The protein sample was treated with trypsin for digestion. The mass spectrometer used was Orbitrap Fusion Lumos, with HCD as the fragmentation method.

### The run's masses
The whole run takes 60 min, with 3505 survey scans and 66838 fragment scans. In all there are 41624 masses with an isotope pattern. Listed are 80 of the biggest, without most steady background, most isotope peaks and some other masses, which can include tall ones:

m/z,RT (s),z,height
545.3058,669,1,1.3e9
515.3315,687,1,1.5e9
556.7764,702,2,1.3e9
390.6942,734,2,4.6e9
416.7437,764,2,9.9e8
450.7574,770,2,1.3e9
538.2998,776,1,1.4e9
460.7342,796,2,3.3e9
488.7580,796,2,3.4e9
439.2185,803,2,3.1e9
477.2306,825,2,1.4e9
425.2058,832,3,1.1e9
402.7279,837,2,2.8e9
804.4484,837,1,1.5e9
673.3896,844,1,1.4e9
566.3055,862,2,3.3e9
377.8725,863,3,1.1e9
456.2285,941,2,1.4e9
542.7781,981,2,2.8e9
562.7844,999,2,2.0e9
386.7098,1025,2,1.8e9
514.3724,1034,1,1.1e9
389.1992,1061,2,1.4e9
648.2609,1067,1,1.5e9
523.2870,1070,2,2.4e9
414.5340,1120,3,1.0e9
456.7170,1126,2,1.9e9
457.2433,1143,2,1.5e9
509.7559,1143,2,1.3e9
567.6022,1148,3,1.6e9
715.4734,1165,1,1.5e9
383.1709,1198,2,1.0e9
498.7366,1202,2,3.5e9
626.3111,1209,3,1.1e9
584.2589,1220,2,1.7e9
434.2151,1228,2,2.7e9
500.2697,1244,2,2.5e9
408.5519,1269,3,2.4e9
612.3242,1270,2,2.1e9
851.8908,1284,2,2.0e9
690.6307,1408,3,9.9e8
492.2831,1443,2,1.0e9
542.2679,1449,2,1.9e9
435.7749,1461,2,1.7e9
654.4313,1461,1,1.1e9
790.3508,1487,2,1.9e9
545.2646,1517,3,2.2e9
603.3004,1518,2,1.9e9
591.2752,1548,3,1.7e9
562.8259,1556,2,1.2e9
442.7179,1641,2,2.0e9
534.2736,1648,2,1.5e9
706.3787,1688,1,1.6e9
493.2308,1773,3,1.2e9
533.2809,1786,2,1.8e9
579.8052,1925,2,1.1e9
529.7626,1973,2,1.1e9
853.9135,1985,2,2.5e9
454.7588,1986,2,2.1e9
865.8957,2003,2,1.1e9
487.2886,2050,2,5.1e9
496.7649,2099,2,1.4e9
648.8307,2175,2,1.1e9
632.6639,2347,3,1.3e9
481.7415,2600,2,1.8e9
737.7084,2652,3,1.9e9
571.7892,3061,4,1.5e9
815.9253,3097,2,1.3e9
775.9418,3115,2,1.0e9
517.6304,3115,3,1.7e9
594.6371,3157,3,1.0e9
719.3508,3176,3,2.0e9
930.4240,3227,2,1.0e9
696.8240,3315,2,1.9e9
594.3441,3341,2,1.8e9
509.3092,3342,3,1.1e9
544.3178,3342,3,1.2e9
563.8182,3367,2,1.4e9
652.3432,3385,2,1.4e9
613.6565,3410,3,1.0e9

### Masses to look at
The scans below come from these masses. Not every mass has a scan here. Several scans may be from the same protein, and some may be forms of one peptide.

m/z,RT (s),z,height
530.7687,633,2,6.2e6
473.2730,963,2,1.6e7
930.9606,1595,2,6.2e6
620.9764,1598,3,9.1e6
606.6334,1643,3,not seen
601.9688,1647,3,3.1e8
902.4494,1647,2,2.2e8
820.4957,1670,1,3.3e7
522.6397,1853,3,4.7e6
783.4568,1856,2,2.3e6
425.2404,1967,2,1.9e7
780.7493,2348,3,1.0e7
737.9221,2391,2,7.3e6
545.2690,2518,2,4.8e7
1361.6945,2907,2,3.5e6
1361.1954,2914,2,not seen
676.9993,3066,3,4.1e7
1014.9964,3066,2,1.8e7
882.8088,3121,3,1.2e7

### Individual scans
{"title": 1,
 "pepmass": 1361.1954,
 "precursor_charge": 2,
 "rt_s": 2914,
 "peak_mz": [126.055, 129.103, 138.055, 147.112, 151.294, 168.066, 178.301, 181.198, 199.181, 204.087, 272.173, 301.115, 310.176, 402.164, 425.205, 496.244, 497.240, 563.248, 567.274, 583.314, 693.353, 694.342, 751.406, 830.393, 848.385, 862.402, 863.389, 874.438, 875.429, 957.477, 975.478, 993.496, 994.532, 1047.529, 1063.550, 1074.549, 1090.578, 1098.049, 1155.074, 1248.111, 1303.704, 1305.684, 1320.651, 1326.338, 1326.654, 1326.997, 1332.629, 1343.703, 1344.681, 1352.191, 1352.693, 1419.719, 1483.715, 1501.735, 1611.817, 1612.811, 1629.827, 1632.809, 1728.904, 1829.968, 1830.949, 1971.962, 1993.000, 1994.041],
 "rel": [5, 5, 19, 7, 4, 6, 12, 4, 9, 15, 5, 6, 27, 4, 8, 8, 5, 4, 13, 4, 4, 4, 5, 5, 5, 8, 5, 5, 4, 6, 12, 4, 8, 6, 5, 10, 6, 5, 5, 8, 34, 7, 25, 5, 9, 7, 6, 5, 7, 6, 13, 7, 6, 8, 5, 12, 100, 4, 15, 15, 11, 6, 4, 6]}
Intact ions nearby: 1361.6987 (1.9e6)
Leading candidate: LIGENTTYTVPNDGRPLEAIAADYK (high)
Ions assigned: {"1629.827": "y15", "1303.704": "y12", "310.176": "y2", "1829.968": "y17", "1728.904": "y16", "567.274": "y5", "1352.693": "prec-NH3^2", "975.478": "b9-H2O", "1612.811": "y15-NH3", "1074.549": "b10-H2O", "199.181": "a2", "1248.111": "y23^2", "496.244": "y4", "425.205": "y3", "147.112": "y1", "1352.191": "prec-H2O^2", "1047.529": "y19^2", "1090.578": "y10", "301.115": "GEN internal", "1611.817": "y15-H2O", "129.103": "y1-H2O", "751.406": "y7", "874.438": "b8-H2O", "1155.074": "y21^2", "1098.049": "y20^2", "1993.000": "y18", "993.496": "b9", "875.429": "b8-NH3", "402.164": "GENT internal"}

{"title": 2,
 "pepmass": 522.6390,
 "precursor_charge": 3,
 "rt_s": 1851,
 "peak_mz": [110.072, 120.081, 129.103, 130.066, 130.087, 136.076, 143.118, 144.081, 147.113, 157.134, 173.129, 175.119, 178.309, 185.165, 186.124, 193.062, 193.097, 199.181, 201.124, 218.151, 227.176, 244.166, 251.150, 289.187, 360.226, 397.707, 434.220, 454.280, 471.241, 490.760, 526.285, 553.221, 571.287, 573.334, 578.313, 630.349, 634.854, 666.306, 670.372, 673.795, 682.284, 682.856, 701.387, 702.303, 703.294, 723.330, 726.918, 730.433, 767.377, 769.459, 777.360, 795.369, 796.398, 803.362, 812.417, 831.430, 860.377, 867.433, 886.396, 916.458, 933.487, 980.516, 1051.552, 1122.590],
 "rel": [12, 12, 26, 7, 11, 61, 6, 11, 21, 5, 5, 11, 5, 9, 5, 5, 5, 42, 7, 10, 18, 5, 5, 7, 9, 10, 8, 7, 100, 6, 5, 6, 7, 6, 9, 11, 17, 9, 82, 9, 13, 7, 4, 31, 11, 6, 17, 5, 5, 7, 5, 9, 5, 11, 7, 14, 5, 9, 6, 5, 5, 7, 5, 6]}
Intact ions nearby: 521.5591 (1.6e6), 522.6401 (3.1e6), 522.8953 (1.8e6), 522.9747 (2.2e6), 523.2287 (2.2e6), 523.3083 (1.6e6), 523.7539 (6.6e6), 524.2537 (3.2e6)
Leading candidate: LLAIDRDPQAIAAAK (high)
Ions assigned: {"670.372": "y13^2", "199.181": "a2", "129.103": "y1-H2O", "147.113": "y1", "227.176": "b2", "726.918": "y14^2", "634.854": "y12^2", "130.087": "y1-NH3", "218.151": "y2", "578.313": "y11^2", "360.226": "y4", "201.124": "y2-NH3", "769.459": "y8", "289.187": "y3"}

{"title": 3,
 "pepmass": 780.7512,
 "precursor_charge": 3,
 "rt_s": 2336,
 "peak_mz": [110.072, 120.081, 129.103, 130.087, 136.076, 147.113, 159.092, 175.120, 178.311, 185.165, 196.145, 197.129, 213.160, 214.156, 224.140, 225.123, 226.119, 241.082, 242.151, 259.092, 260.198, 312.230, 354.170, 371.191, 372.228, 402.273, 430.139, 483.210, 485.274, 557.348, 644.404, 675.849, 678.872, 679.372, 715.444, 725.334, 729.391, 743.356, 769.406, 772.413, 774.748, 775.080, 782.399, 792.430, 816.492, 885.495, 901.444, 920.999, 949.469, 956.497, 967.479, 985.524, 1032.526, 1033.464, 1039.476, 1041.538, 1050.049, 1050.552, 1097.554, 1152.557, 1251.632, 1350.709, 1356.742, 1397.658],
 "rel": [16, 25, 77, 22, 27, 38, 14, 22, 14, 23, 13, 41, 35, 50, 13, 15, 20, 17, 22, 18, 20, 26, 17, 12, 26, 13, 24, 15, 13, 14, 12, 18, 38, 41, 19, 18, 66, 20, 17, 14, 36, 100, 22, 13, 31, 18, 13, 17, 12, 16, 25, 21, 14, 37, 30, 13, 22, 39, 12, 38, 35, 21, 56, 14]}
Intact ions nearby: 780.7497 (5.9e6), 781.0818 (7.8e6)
Leading candidate: QLEEAGDKLPAEDKTAIEAALK (high)
Ions assigned: {"775.080": "prec-NH3^3", "129.103": "y1-H2O", "1356.742": "y13", "214.156": "a2", "679.372": "y13^2 13C", "1050.552": "y20^2 13C", "678.872": "y13^2", "147.113": "y1", "774.748": "prec-H2O^3", "816.492": "y8", "967.479": "b9-NH3", "1050.049": "y20^2", "242.151": "b2", "130.087": "y1-NH3", "985.524": "y19^2", "260.198": "y2", "715.444": "y7", "885.495": "y17^2", "259.092": "EE internal", "920.999": "y18^2", "354.170": "b3-NH3", "241.082": "EE-H2O internal", "483.210": "b4-NH3", "225.123": "b2-NH3", "1032.526": "b20-NH3^2", "1041.538": "y20-NH3^2", "402.273": "y4", "224.140": "b2-H2O", "371.191": "b3", "1097.554": "b21^2", "644.404": "y6"}

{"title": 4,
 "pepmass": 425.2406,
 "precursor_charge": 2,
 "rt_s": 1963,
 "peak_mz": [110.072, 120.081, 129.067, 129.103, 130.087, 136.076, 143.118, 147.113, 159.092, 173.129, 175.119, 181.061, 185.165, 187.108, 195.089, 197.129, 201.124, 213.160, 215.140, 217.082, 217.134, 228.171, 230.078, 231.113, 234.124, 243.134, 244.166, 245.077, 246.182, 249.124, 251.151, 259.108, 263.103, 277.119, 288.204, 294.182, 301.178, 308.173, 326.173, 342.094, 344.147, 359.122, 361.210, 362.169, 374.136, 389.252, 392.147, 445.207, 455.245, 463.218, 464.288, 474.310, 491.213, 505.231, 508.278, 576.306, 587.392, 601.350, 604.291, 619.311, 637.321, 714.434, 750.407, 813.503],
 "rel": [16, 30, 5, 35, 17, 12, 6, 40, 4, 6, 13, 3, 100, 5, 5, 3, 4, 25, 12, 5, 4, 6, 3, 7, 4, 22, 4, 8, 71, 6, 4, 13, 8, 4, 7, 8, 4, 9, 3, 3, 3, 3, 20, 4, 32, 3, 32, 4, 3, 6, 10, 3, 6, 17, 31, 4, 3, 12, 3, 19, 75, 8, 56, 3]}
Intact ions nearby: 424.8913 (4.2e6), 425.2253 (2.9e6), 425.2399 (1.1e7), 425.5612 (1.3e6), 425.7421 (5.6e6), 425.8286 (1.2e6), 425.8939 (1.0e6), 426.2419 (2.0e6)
Leading candidate: VLEFDVK (high)
Ions assigned: {"185.165": "a2", "637.321": "y5", "246.182": "y2", "750.407": "y6", "147.113": "y1", "129.103": "y1-H2O", "392.147": "EFD internal", "374.136": "EFD-H2O internal", "508.278": "y4", "120.081": "imm(F)", "213.160": "b2", "243.134": "LE internal", "361.210": "y3", "619.311": "y5-H2O", "130.087": "y1-NH3", "505.231": "LEFD internal", "259.108": "EF-H2O internal", "215.140": "LE-CO internal", "263.103": "FD internal", "228.171": "y2-H2O", "249.124": "EF-CO internal", "491.213": "EFDV internal", "277.119": "EF internal", "362.169": "FDV internal"}

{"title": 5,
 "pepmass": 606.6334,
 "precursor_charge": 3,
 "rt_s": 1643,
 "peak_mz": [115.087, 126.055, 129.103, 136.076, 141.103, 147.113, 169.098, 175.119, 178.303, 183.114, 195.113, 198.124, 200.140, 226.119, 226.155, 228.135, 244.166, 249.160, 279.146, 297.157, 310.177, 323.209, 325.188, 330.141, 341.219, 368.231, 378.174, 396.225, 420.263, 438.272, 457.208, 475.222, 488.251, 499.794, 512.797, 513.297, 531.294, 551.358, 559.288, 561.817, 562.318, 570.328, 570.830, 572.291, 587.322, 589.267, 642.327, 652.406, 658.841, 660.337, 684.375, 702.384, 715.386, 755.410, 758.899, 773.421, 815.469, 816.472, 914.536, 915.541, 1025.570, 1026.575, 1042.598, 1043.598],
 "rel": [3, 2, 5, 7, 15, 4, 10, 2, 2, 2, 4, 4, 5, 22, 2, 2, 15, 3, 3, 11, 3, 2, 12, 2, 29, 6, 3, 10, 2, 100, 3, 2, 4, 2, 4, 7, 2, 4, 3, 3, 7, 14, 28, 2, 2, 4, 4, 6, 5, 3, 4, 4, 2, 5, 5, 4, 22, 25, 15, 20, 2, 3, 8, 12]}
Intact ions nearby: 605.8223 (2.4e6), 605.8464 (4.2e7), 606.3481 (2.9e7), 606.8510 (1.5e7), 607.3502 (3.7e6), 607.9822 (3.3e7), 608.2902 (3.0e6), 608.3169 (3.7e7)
Leading candidate: N[+0.9840]GESLTLRPEGTAGC[+57.0215]VR (medium)
Ions assigned: {"758.899": "y14^2", "658.841": "y12^2", "715.386": "y13^2", "175.119": "y1"}

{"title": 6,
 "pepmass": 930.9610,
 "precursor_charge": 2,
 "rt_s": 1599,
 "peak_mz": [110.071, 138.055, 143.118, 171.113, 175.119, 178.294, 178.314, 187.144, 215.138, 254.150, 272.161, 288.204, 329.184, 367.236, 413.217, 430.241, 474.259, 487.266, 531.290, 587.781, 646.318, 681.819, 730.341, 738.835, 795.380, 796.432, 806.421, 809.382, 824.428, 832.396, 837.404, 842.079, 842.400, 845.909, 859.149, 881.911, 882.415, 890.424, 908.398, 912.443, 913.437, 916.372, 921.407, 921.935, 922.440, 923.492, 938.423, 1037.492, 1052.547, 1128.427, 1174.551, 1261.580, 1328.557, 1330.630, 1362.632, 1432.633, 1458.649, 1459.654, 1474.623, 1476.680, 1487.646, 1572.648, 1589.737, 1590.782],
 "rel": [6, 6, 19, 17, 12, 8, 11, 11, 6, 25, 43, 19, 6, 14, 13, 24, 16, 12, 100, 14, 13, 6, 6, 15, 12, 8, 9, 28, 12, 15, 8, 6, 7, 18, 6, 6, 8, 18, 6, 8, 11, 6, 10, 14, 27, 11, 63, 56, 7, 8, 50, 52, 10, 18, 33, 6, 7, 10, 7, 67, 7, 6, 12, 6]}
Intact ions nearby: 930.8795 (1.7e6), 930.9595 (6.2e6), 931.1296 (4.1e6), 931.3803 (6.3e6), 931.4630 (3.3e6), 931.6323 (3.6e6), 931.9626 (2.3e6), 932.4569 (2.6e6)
Leading candidate: no confident match

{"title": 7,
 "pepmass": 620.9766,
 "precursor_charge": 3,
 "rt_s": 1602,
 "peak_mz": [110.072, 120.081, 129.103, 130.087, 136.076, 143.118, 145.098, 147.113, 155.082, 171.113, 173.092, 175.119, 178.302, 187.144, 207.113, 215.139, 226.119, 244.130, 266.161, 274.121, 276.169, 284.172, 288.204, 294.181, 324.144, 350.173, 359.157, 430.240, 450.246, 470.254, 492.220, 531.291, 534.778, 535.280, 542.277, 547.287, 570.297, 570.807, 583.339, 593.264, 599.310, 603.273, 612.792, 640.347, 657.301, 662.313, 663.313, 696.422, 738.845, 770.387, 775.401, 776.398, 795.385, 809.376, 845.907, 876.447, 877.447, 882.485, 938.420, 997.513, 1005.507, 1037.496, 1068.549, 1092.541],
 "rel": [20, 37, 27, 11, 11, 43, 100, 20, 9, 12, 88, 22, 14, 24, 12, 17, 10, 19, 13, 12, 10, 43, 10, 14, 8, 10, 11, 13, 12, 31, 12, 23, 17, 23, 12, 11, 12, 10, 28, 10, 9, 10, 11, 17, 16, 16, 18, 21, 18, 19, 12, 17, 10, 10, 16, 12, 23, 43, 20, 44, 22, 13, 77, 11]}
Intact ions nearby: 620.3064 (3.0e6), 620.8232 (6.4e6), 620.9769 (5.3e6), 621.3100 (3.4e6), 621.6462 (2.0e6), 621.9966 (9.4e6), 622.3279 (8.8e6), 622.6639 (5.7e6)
Leading candidate: none found

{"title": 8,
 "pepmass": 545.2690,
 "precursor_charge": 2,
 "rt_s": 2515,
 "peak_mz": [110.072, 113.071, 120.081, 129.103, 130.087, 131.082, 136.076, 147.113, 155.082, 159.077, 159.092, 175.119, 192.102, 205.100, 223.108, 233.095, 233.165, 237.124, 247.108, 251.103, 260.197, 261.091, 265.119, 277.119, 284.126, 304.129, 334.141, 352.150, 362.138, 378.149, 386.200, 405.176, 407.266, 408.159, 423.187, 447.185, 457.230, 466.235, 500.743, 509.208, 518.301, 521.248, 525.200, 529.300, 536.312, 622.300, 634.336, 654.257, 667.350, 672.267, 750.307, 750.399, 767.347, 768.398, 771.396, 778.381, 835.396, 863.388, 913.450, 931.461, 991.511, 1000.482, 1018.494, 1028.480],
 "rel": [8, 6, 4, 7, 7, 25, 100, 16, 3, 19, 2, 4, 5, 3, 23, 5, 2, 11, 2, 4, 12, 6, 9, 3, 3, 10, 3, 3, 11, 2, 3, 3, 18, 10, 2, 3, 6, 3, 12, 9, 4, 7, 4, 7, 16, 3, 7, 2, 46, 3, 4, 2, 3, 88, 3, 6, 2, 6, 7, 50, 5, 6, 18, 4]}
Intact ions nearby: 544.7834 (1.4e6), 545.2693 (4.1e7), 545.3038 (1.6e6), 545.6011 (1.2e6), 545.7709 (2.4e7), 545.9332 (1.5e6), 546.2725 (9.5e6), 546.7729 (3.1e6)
Leading candidate: unknown

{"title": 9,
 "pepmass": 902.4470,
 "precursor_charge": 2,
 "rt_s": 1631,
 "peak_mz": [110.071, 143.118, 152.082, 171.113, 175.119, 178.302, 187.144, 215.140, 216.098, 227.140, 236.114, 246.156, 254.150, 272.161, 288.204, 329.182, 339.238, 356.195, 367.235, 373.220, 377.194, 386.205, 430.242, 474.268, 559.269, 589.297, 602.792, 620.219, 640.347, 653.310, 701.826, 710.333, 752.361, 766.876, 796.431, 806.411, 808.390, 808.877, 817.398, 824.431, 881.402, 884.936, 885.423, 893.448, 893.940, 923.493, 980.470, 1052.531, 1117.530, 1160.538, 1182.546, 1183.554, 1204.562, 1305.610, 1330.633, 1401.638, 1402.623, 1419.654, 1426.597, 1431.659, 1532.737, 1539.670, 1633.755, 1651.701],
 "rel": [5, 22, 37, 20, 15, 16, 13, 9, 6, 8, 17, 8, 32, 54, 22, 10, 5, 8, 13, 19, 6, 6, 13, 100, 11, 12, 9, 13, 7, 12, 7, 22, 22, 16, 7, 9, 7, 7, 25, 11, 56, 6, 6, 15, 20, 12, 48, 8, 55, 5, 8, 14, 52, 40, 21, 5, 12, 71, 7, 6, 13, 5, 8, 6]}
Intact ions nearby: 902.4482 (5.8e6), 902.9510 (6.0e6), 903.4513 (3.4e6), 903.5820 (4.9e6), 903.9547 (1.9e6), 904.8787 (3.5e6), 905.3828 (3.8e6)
Leading candidate: GITINTSHVEYDTPTR (high)
Ions assigned: {"474.268": "y4", "1419.654": "y12", "881.402": "y7", "1117.530": "y9", "272.161": "b3", "1204.562": "y10", "980.470": "y8", "1305.610": "y11", "254.150": "b3-H2O", "817.398": "y14^2", "710.333": "y12^2", "752.361": "y6", "143.118": "a2", "1330.633": "b12", "893.940": "prec-NH3^2", "171.113": "b2", "373.220": "y3", "766.876": "y13^2", "893.448": "prec-H2O^2", "175.119": "y1", "1532.737": "y13", "367.235": "b4-H2O", "187.144": "IT-CO internal", "589.297": "y5", "923.493": "b9", "1402.623": "y12-NH3", "653.310": "y11^2", "824.431": "b8", "559.269": "y9^2", "329.182": "TIN internal", "215.140": "IT internal", "602.792": "y10^2", "806.411": "b8-H2O", "1052.531": "b10", "356.195": "y3-NH3", "808.877": "y14-NH3^2", "808.390": "y14-H2O^2", "796.431": "a8", "216.098": "NT internal", "110.071": "imm(H)", "1401.638": "y12-H2O"}

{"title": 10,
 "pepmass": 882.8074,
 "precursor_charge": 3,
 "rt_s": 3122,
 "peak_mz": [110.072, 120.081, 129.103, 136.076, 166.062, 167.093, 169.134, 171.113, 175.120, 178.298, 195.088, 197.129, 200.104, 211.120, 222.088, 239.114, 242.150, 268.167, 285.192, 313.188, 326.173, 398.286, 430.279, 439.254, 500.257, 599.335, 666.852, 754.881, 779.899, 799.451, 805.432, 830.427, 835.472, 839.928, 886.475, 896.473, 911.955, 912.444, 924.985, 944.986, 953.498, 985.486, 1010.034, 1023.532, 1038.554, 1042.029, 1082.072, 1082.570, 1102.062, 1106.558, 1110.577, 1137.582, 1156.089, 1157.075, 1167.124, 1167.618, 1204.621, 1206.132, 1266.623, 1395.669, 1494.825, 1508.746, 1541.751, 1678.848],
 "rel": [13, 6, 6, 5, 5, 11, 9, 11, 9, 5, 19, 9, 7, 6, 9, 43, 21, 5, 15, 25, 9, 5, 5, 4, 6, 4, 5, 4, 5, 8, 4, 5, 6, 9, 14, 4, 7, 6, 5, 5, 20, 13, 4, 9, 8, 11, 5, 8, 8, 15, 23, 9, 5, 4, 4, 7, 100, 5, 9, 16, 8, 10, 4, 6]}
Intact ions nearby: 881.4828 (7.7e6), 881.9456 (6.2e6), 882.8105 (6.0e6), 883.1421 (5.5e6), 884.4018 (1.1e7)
Leading candidate: IGAAIGSGIGGLGLIEENHSSLVNGGPR isolated at M+1 (high)
Ions assigned: {"313.188": "b4", "1110.577": "y23^2", "242.150": "b3", "953.498": "y19^2", "1395.669": "y13", "285.192": "a4", "886.475": "y9", "110.072": "imm(H)", "171.113": "b2", "1508.746": "y14", "175.120": "y1", "1266.623": "y12", "839.928": "y16^2", "1023.532": "y10", "1137.582": "y11", "1038.554": "y21^2", "1082.570": "y22^2 13C", "1102.062": "y23-NH3^2", "799.451": "y8", "200.104": "GAA internal", "1167.618": "y24^2 13C", "1678.848": "y16", "500.257": "y5", "1082.072": "y22^2", "924.985": "y18^2", "944.986": "y19-NH3^2", "896.473": "y17^2", "1010.034": "y20^2", "1167.124": "y24^2", "754.881": "y14^2", "599.335": "y6"}

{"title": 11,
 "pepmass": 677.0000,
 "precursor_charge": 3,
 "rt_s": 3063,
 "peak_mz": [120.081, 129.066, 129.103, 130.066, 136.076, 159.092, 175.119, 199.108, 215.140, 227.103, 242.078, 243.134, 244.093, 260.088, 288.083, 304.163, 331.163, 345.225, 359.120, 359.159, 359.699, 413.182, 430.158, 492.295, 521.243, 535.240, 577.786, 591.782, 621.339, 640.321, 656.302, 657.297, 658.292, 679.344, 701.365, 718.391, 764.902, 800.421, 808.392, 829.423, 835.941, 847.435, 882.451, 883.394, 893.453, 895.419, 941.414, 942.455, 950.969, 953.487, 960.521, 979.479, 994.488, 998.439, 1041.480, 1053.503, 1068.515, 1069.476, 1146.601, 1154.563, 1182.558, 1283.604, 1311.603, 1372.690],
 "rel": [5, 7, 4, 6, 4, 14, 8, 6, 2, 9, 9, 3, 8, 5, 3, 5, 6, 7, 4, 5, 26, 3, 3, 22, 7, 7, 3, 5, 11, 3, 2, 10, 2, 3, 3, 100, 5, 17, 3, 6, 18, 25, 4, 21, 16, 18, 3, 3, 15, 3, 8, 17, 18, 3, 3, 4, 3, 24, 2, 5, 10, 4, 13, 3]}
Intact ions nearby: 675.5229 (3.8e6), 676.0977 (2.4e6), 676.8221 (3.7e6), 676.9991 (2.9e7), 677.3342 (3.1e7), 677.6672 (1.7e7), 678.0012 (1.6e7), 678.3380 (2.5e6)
Leading candidate: AGDDAARPEWLEPEFGIR (high)
Ions assigned: {"718.391": "y6", "359.699": "y6^2", "847.435": "y7", "1069.476": "b10", "492.295": "y4", "883.394": "b9", "835.941": "y14^2", "800.421": "y13^2", "979.479": "y17^2", "893.453": "y15^2", "950.969": "y16^2", "159.092": "imm(W)", "1311.603": "b12", "621.339": "y5", "657.297": "b7", "1182.558": "b11", "227.103": "PE internal", "175.119": "y1", "244.093": "b3", "960.521": "y8", "129.066": "b2", "345.225": "y3", "535.240": "b10^2", "829.423": "y7-H2O", "199.108": "PE-CO internal", "1154.563": "a11", "120.081": "imm(F)", "591.782": "b11^2", "764.902": "y12^2", "359.120": "b4", "1283.604": "a12", "1041.480": "a10", "701.365": "y6-NH3", "413.182": "PEW internal", "288.083": "GDD internal", "430.158": "b5", "243.134": "LE internal", "942.455": "y16-NH3^2", "1372.690": "y11", "656.302": "b12^2", "1146.601": "y9", "215.140": "LE-CO internal"}
Likely also present: DSGVVSELFDER, charge 2, m/z 676.82; its peaks: b3 260.088, y2 304.163, b4 359.159, y5 679.344, y6 808.392, y7 895.419, y8 994.488

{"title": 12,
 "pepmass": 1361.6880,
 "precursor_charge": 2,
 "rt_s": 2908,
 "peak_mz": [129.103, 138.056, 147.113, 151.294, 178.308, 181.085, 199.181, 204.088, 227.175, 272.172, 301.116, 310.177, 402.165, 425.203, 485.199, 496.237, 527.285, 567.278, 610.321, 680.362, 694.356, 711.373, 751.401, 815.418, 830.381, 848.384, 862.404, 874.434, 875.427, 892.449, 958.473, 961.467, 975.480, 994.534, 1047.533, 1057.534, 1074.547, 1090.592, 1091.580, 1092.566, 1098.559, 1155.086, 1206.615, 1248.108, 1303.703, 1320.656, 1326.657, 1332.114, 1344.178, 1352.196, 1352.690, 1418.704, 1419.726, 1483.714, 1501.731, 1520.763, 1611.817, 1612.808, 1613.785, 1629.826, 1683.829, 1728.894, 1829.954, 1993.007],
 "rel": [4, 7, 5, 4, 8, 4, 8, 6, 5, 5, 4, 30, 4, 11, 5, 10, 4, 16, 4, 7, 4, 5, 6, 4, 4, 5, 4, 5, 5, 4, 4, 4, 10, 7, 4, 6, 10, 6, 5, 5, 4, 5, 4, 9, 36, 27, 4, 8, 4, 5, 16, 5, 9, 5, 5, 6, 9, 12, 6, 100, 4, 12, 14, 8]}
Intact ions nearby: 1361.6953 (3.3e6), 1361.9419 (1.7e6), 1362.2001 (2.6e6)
Leading candidate: LIGENTTYTVPNDGRPLEAIAADYK isolated at M+1 (high)
Ions assigned: {"1629.826": "y15", "1303.703": "y12", "310.177": "y2", "567.278": "y5", "1352.690": "prec-NH3^2", "1829.954": "y17", "1728.894": "y16", "1612.808": "y15-NH3", "425.203": "y3", "975.480": "b9-H2O", "496.237": "y4", "1074.547": "b10-H2O", "1611.817": "y15-H2O", "1248.108": "y23^2", "199.181": "a2", "1993.007": "y18", "680.362": "y6", "751.401": "y7", "1090.592": "y10", "1613.785": "b15-H2O", "1155.086": "y21^2", "227.175": "b2", "875.427": "b8-NH3", "147.113": "y1", "1092.566": "b10", "874.434": "b8-H2O", "711.373": "b7-H2O", "1352.196": "prec-H2O^2", "1047.533": "y19^2", "610.321": "b6-H2O", "129.103": "y1-H2O", "815.418": "y15^2", "301.116": "GEN internal", "527.285": "b5", "402.165": "GENT internal", "1206.615": "b23^2", "892.449": "b8"}

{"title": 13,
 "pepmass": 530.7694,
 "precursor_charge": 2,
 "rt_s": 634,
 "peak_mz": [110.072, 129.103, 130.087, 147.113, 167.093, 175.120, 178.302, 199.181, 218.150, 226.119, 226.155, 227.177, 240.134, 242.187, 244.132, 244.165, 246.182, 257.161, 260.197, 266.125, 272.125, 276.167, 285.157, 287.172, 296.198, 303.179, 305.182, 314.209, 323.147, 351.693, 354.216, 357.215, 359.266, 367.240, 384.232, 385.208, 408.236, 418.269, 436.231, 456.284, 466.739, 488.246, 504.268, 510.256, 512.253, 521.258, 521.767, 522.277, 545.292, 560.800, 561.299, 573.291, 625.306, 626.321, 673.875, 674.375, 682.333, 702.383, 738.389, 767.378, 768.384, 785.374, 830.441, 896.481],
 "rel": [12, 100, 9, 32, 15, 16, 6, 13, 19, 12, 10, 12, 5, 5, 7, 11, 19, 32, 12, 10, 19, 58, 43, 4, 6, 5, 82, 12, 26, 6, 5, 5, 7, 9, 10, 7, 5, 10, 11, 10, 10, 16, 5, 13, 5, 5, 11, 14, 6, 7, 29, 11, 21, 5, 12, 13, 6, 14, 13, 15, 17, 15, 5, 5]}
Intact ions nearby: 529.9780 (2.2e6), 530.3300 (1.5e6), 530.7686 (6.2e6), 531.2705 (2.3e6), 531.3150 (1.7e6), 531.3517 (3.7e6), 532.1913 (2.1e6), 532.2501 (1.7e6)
Leading candidate: AGH[+57.0215]IHPDTR (low); or [+57.0215]-AGHIHPDTR (very low)
These differ only in where the modification sits.
Ions assigned for the first candidate: {"276.167": "y2", "323.147": "b3", "625.306": "y5", "175.120": "y1", "488.246": "y4", "785.374": "b7", "738.389": "y6", "110.072": "imm(H)", "573.291": "b5", "436.231": "b4", "521.767": "prec-H2O^2", "466.739": "y7^2", "545.292": "a5", "408.236": "a4"}

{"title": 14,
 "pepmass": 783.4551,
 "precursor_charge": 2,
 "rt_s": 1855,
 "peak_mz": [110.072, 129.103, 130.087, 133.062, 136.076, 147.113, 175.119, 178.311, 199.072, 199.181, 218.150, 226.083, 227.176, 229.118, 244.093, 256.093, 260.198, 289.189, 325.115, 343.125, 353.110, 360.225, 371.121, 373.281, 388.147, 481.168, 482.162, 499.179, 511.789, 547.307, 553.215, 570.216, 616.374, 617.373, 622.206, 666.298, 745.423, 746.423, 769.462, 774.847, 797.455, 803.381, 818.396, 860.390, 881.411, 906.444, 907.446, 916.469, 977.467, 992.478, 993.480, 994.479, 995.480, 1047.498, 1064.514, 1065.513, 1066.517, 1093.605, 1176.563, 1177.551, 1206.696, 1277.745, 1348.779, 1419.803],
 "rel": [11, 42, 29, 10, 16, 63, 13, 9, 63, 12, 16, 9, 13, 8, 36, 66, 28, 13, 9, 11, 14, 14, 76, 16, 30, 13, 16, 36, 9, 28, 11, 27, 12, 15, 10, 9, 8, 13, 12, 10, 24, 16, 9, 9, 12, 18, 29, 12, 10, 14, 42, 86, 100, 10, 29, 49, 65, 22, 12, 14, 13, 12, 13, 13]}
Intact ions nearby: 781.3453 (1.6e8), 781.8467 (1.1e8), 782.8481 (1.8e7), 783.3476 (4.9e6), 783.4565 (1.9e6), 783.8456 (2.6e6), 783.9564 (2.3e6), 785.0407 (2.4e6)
Same neutral mass as scan 2, at another charge and at about the same time. The peaks in common include scan 2's b2, y1, y2, y3, y4 and y8.
Leading candidate: LLAIDRDPQAIAAAK (high)
Ions assigned: {"147.113": "y1", "129.103": "y1-H2O", "130.087": "y1-NH3", "547.307": "b10^2", "797.455": "b7", "1093.605": "b10", "218.150": "y2", "360.225": "y4", "1206.696": "b11", "227.176": "b2", "1348.779": "b13", "289.189": "y3", "1419.803": "b14", "199.181": "a2", "769.462": "y8", "1277.745": "b12", "511.789": "b9^2"}

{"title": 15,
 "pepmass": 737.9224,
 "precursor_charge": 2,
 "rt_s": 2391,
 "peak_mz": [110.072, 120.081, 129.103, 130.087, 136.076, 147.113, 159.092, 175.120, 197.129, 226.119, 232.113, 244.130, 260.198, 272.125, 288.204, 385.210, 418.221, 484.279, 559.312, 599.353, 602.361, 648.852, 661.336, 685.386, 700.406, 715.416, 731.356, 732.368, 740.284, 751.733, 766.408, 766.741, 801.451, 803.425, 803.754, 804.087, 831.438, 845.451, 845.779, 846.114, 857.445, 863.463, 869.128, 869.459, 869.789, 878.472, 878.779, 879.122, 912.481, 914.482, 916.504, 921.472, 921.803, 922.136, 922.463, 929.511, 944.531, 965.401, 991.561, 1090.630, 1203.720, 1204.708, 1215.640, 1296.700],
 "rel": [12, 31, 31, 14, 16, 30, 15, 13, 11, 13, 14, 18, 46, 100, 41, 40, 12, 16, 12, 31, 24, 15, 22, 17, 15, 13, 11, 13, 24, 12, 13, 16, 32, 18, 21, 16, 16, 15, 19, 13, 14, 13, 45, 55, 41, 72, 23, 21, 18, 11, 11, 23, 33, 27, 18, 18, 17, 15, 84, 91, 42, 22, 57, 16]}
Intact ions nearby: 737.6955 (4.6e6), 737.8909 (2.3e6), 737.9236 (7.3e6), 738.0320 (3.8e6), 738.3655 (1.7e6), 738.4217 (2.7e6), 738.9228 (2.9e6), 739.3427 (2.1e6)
Leading candidate: DGVIVLYRPSDLK (high)
Ions assigned: {"272.125": "b3", "1090.630": "y9", "991.561": "y8", "878.472": "y7", "1215.640": "b11", "260.198": "y2", "1203.720": "y10", "385.210": "b4", "129.103": "y1-H2O", "147.113": "y1", "602.361": "y10^2", "244.130": "a3", "136.076": "imm(Y)", "484.279": "b5", "130.087": "y1-NH3", "715.416": "y6", "559.312": "y5"}

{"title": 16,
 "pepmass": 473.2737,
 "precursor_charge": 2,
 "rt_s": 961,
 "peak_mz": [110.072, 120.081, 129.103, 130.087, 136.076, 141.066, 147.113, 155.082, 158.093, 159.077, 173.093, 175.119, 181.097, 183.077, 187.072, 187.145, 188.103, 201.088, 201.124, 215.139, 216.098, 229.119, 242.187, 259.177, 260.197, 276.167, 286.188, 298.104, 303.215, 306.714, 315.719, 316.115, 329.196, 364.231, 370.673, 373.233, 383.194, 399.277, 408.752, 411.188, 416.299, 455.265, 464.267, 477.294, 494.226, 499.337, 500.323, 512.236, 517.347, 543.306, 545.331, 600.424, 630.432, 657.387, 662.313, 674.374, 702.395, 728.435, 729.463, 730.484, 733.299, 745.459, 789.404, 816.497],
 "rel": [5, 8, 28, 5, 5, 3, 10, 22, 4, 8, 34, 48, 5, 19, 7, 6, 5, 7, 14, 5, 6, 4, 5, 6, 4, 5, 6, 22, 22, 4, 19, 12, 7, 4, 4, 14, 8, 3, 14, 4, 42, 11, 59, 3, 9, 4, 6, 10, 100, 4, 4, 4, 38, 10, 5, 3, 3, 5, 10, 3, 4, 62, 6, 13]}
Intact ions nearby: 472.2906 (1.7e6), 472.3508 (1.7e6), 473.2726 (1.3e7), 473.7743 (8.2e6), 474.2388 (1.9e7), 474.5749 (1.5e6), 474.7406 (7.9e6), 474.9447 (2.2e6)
Leading candidate: EADLTLKR (high)
Ions assigned: {"517.347": "y4", "745.459": "y6", "464.267": "prec-H2O^2", "175.119": "y1", "416.299": "y3", "630.432": "y5", "173.093": "a2", "303.215": "y2", "298.104": "b3-H2O", "183.077": "b2-H2O", "315.719": "y5^2", "373.233": "y6^2", "408.752": "y7^2", "201.124": "DL-CO internal", "816.497": "y7", "316.115": "b3", "512.236": "b5-H2O", "159.077": "AD-CO internal", "201.088": "b2", "187.072": "AD internal", "286.188": "y2-NH3", "259.177": "y4^2", "500.323": "y4-NH3", "187.145": "LT-CO internal", "728.435": "y6-NH3", "242.187": "LK internal", "215.139": "LT internal", "411.188": "b4-H2O", "364.231": "y6-H2O^2", "499.337": "y4-H2O", "158.093": "y1-NH3", "229.119": "DL internal", "306.714": "y5-H2O^2", "399.277": "y3-NH3"}

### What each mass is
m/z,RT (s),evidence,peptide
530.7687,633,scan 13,AGH[+57.0215]IHPDTR (uncertain)
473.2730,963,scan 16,EADLTLKR
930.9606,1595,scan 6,unknown
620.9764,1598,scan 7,unknown
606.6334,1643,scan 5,N[+0.9840]GESLTLRPEGTAGC[+57.0215]VR (uncertain)
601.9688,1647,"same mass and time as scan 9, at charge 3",GITINTSHVEYDTPTR
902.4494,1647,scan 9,GITINTSHVEYDTPTR
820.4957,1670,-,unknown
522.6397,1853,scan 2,LLAIDRDPQAIAAAK
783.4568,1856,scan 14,LLAIDRDPQAIAAAK
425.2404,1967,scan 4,VLEFDVK
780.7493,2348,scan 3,QLEEAGDKLPAEDKTAIEAALK
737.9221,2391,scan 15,DGVIVLYRPSDLK
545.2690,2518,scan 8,unknown
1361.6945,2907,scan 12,LIGENTTYTVPNDGRPLEAIAADYK isolated at M+1
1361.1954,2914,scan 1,LIGENTTYTVPNDGRPLEAIAADYK
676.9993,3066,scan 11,AGDDAARPEWLEPEFGIR
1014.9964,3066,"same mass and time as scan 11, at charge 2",AGDDAARPEWLEPEFGIR
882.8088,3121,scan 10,IGAAIGSGIGGLGLIEENHSSLVNGGPR isolated at M+1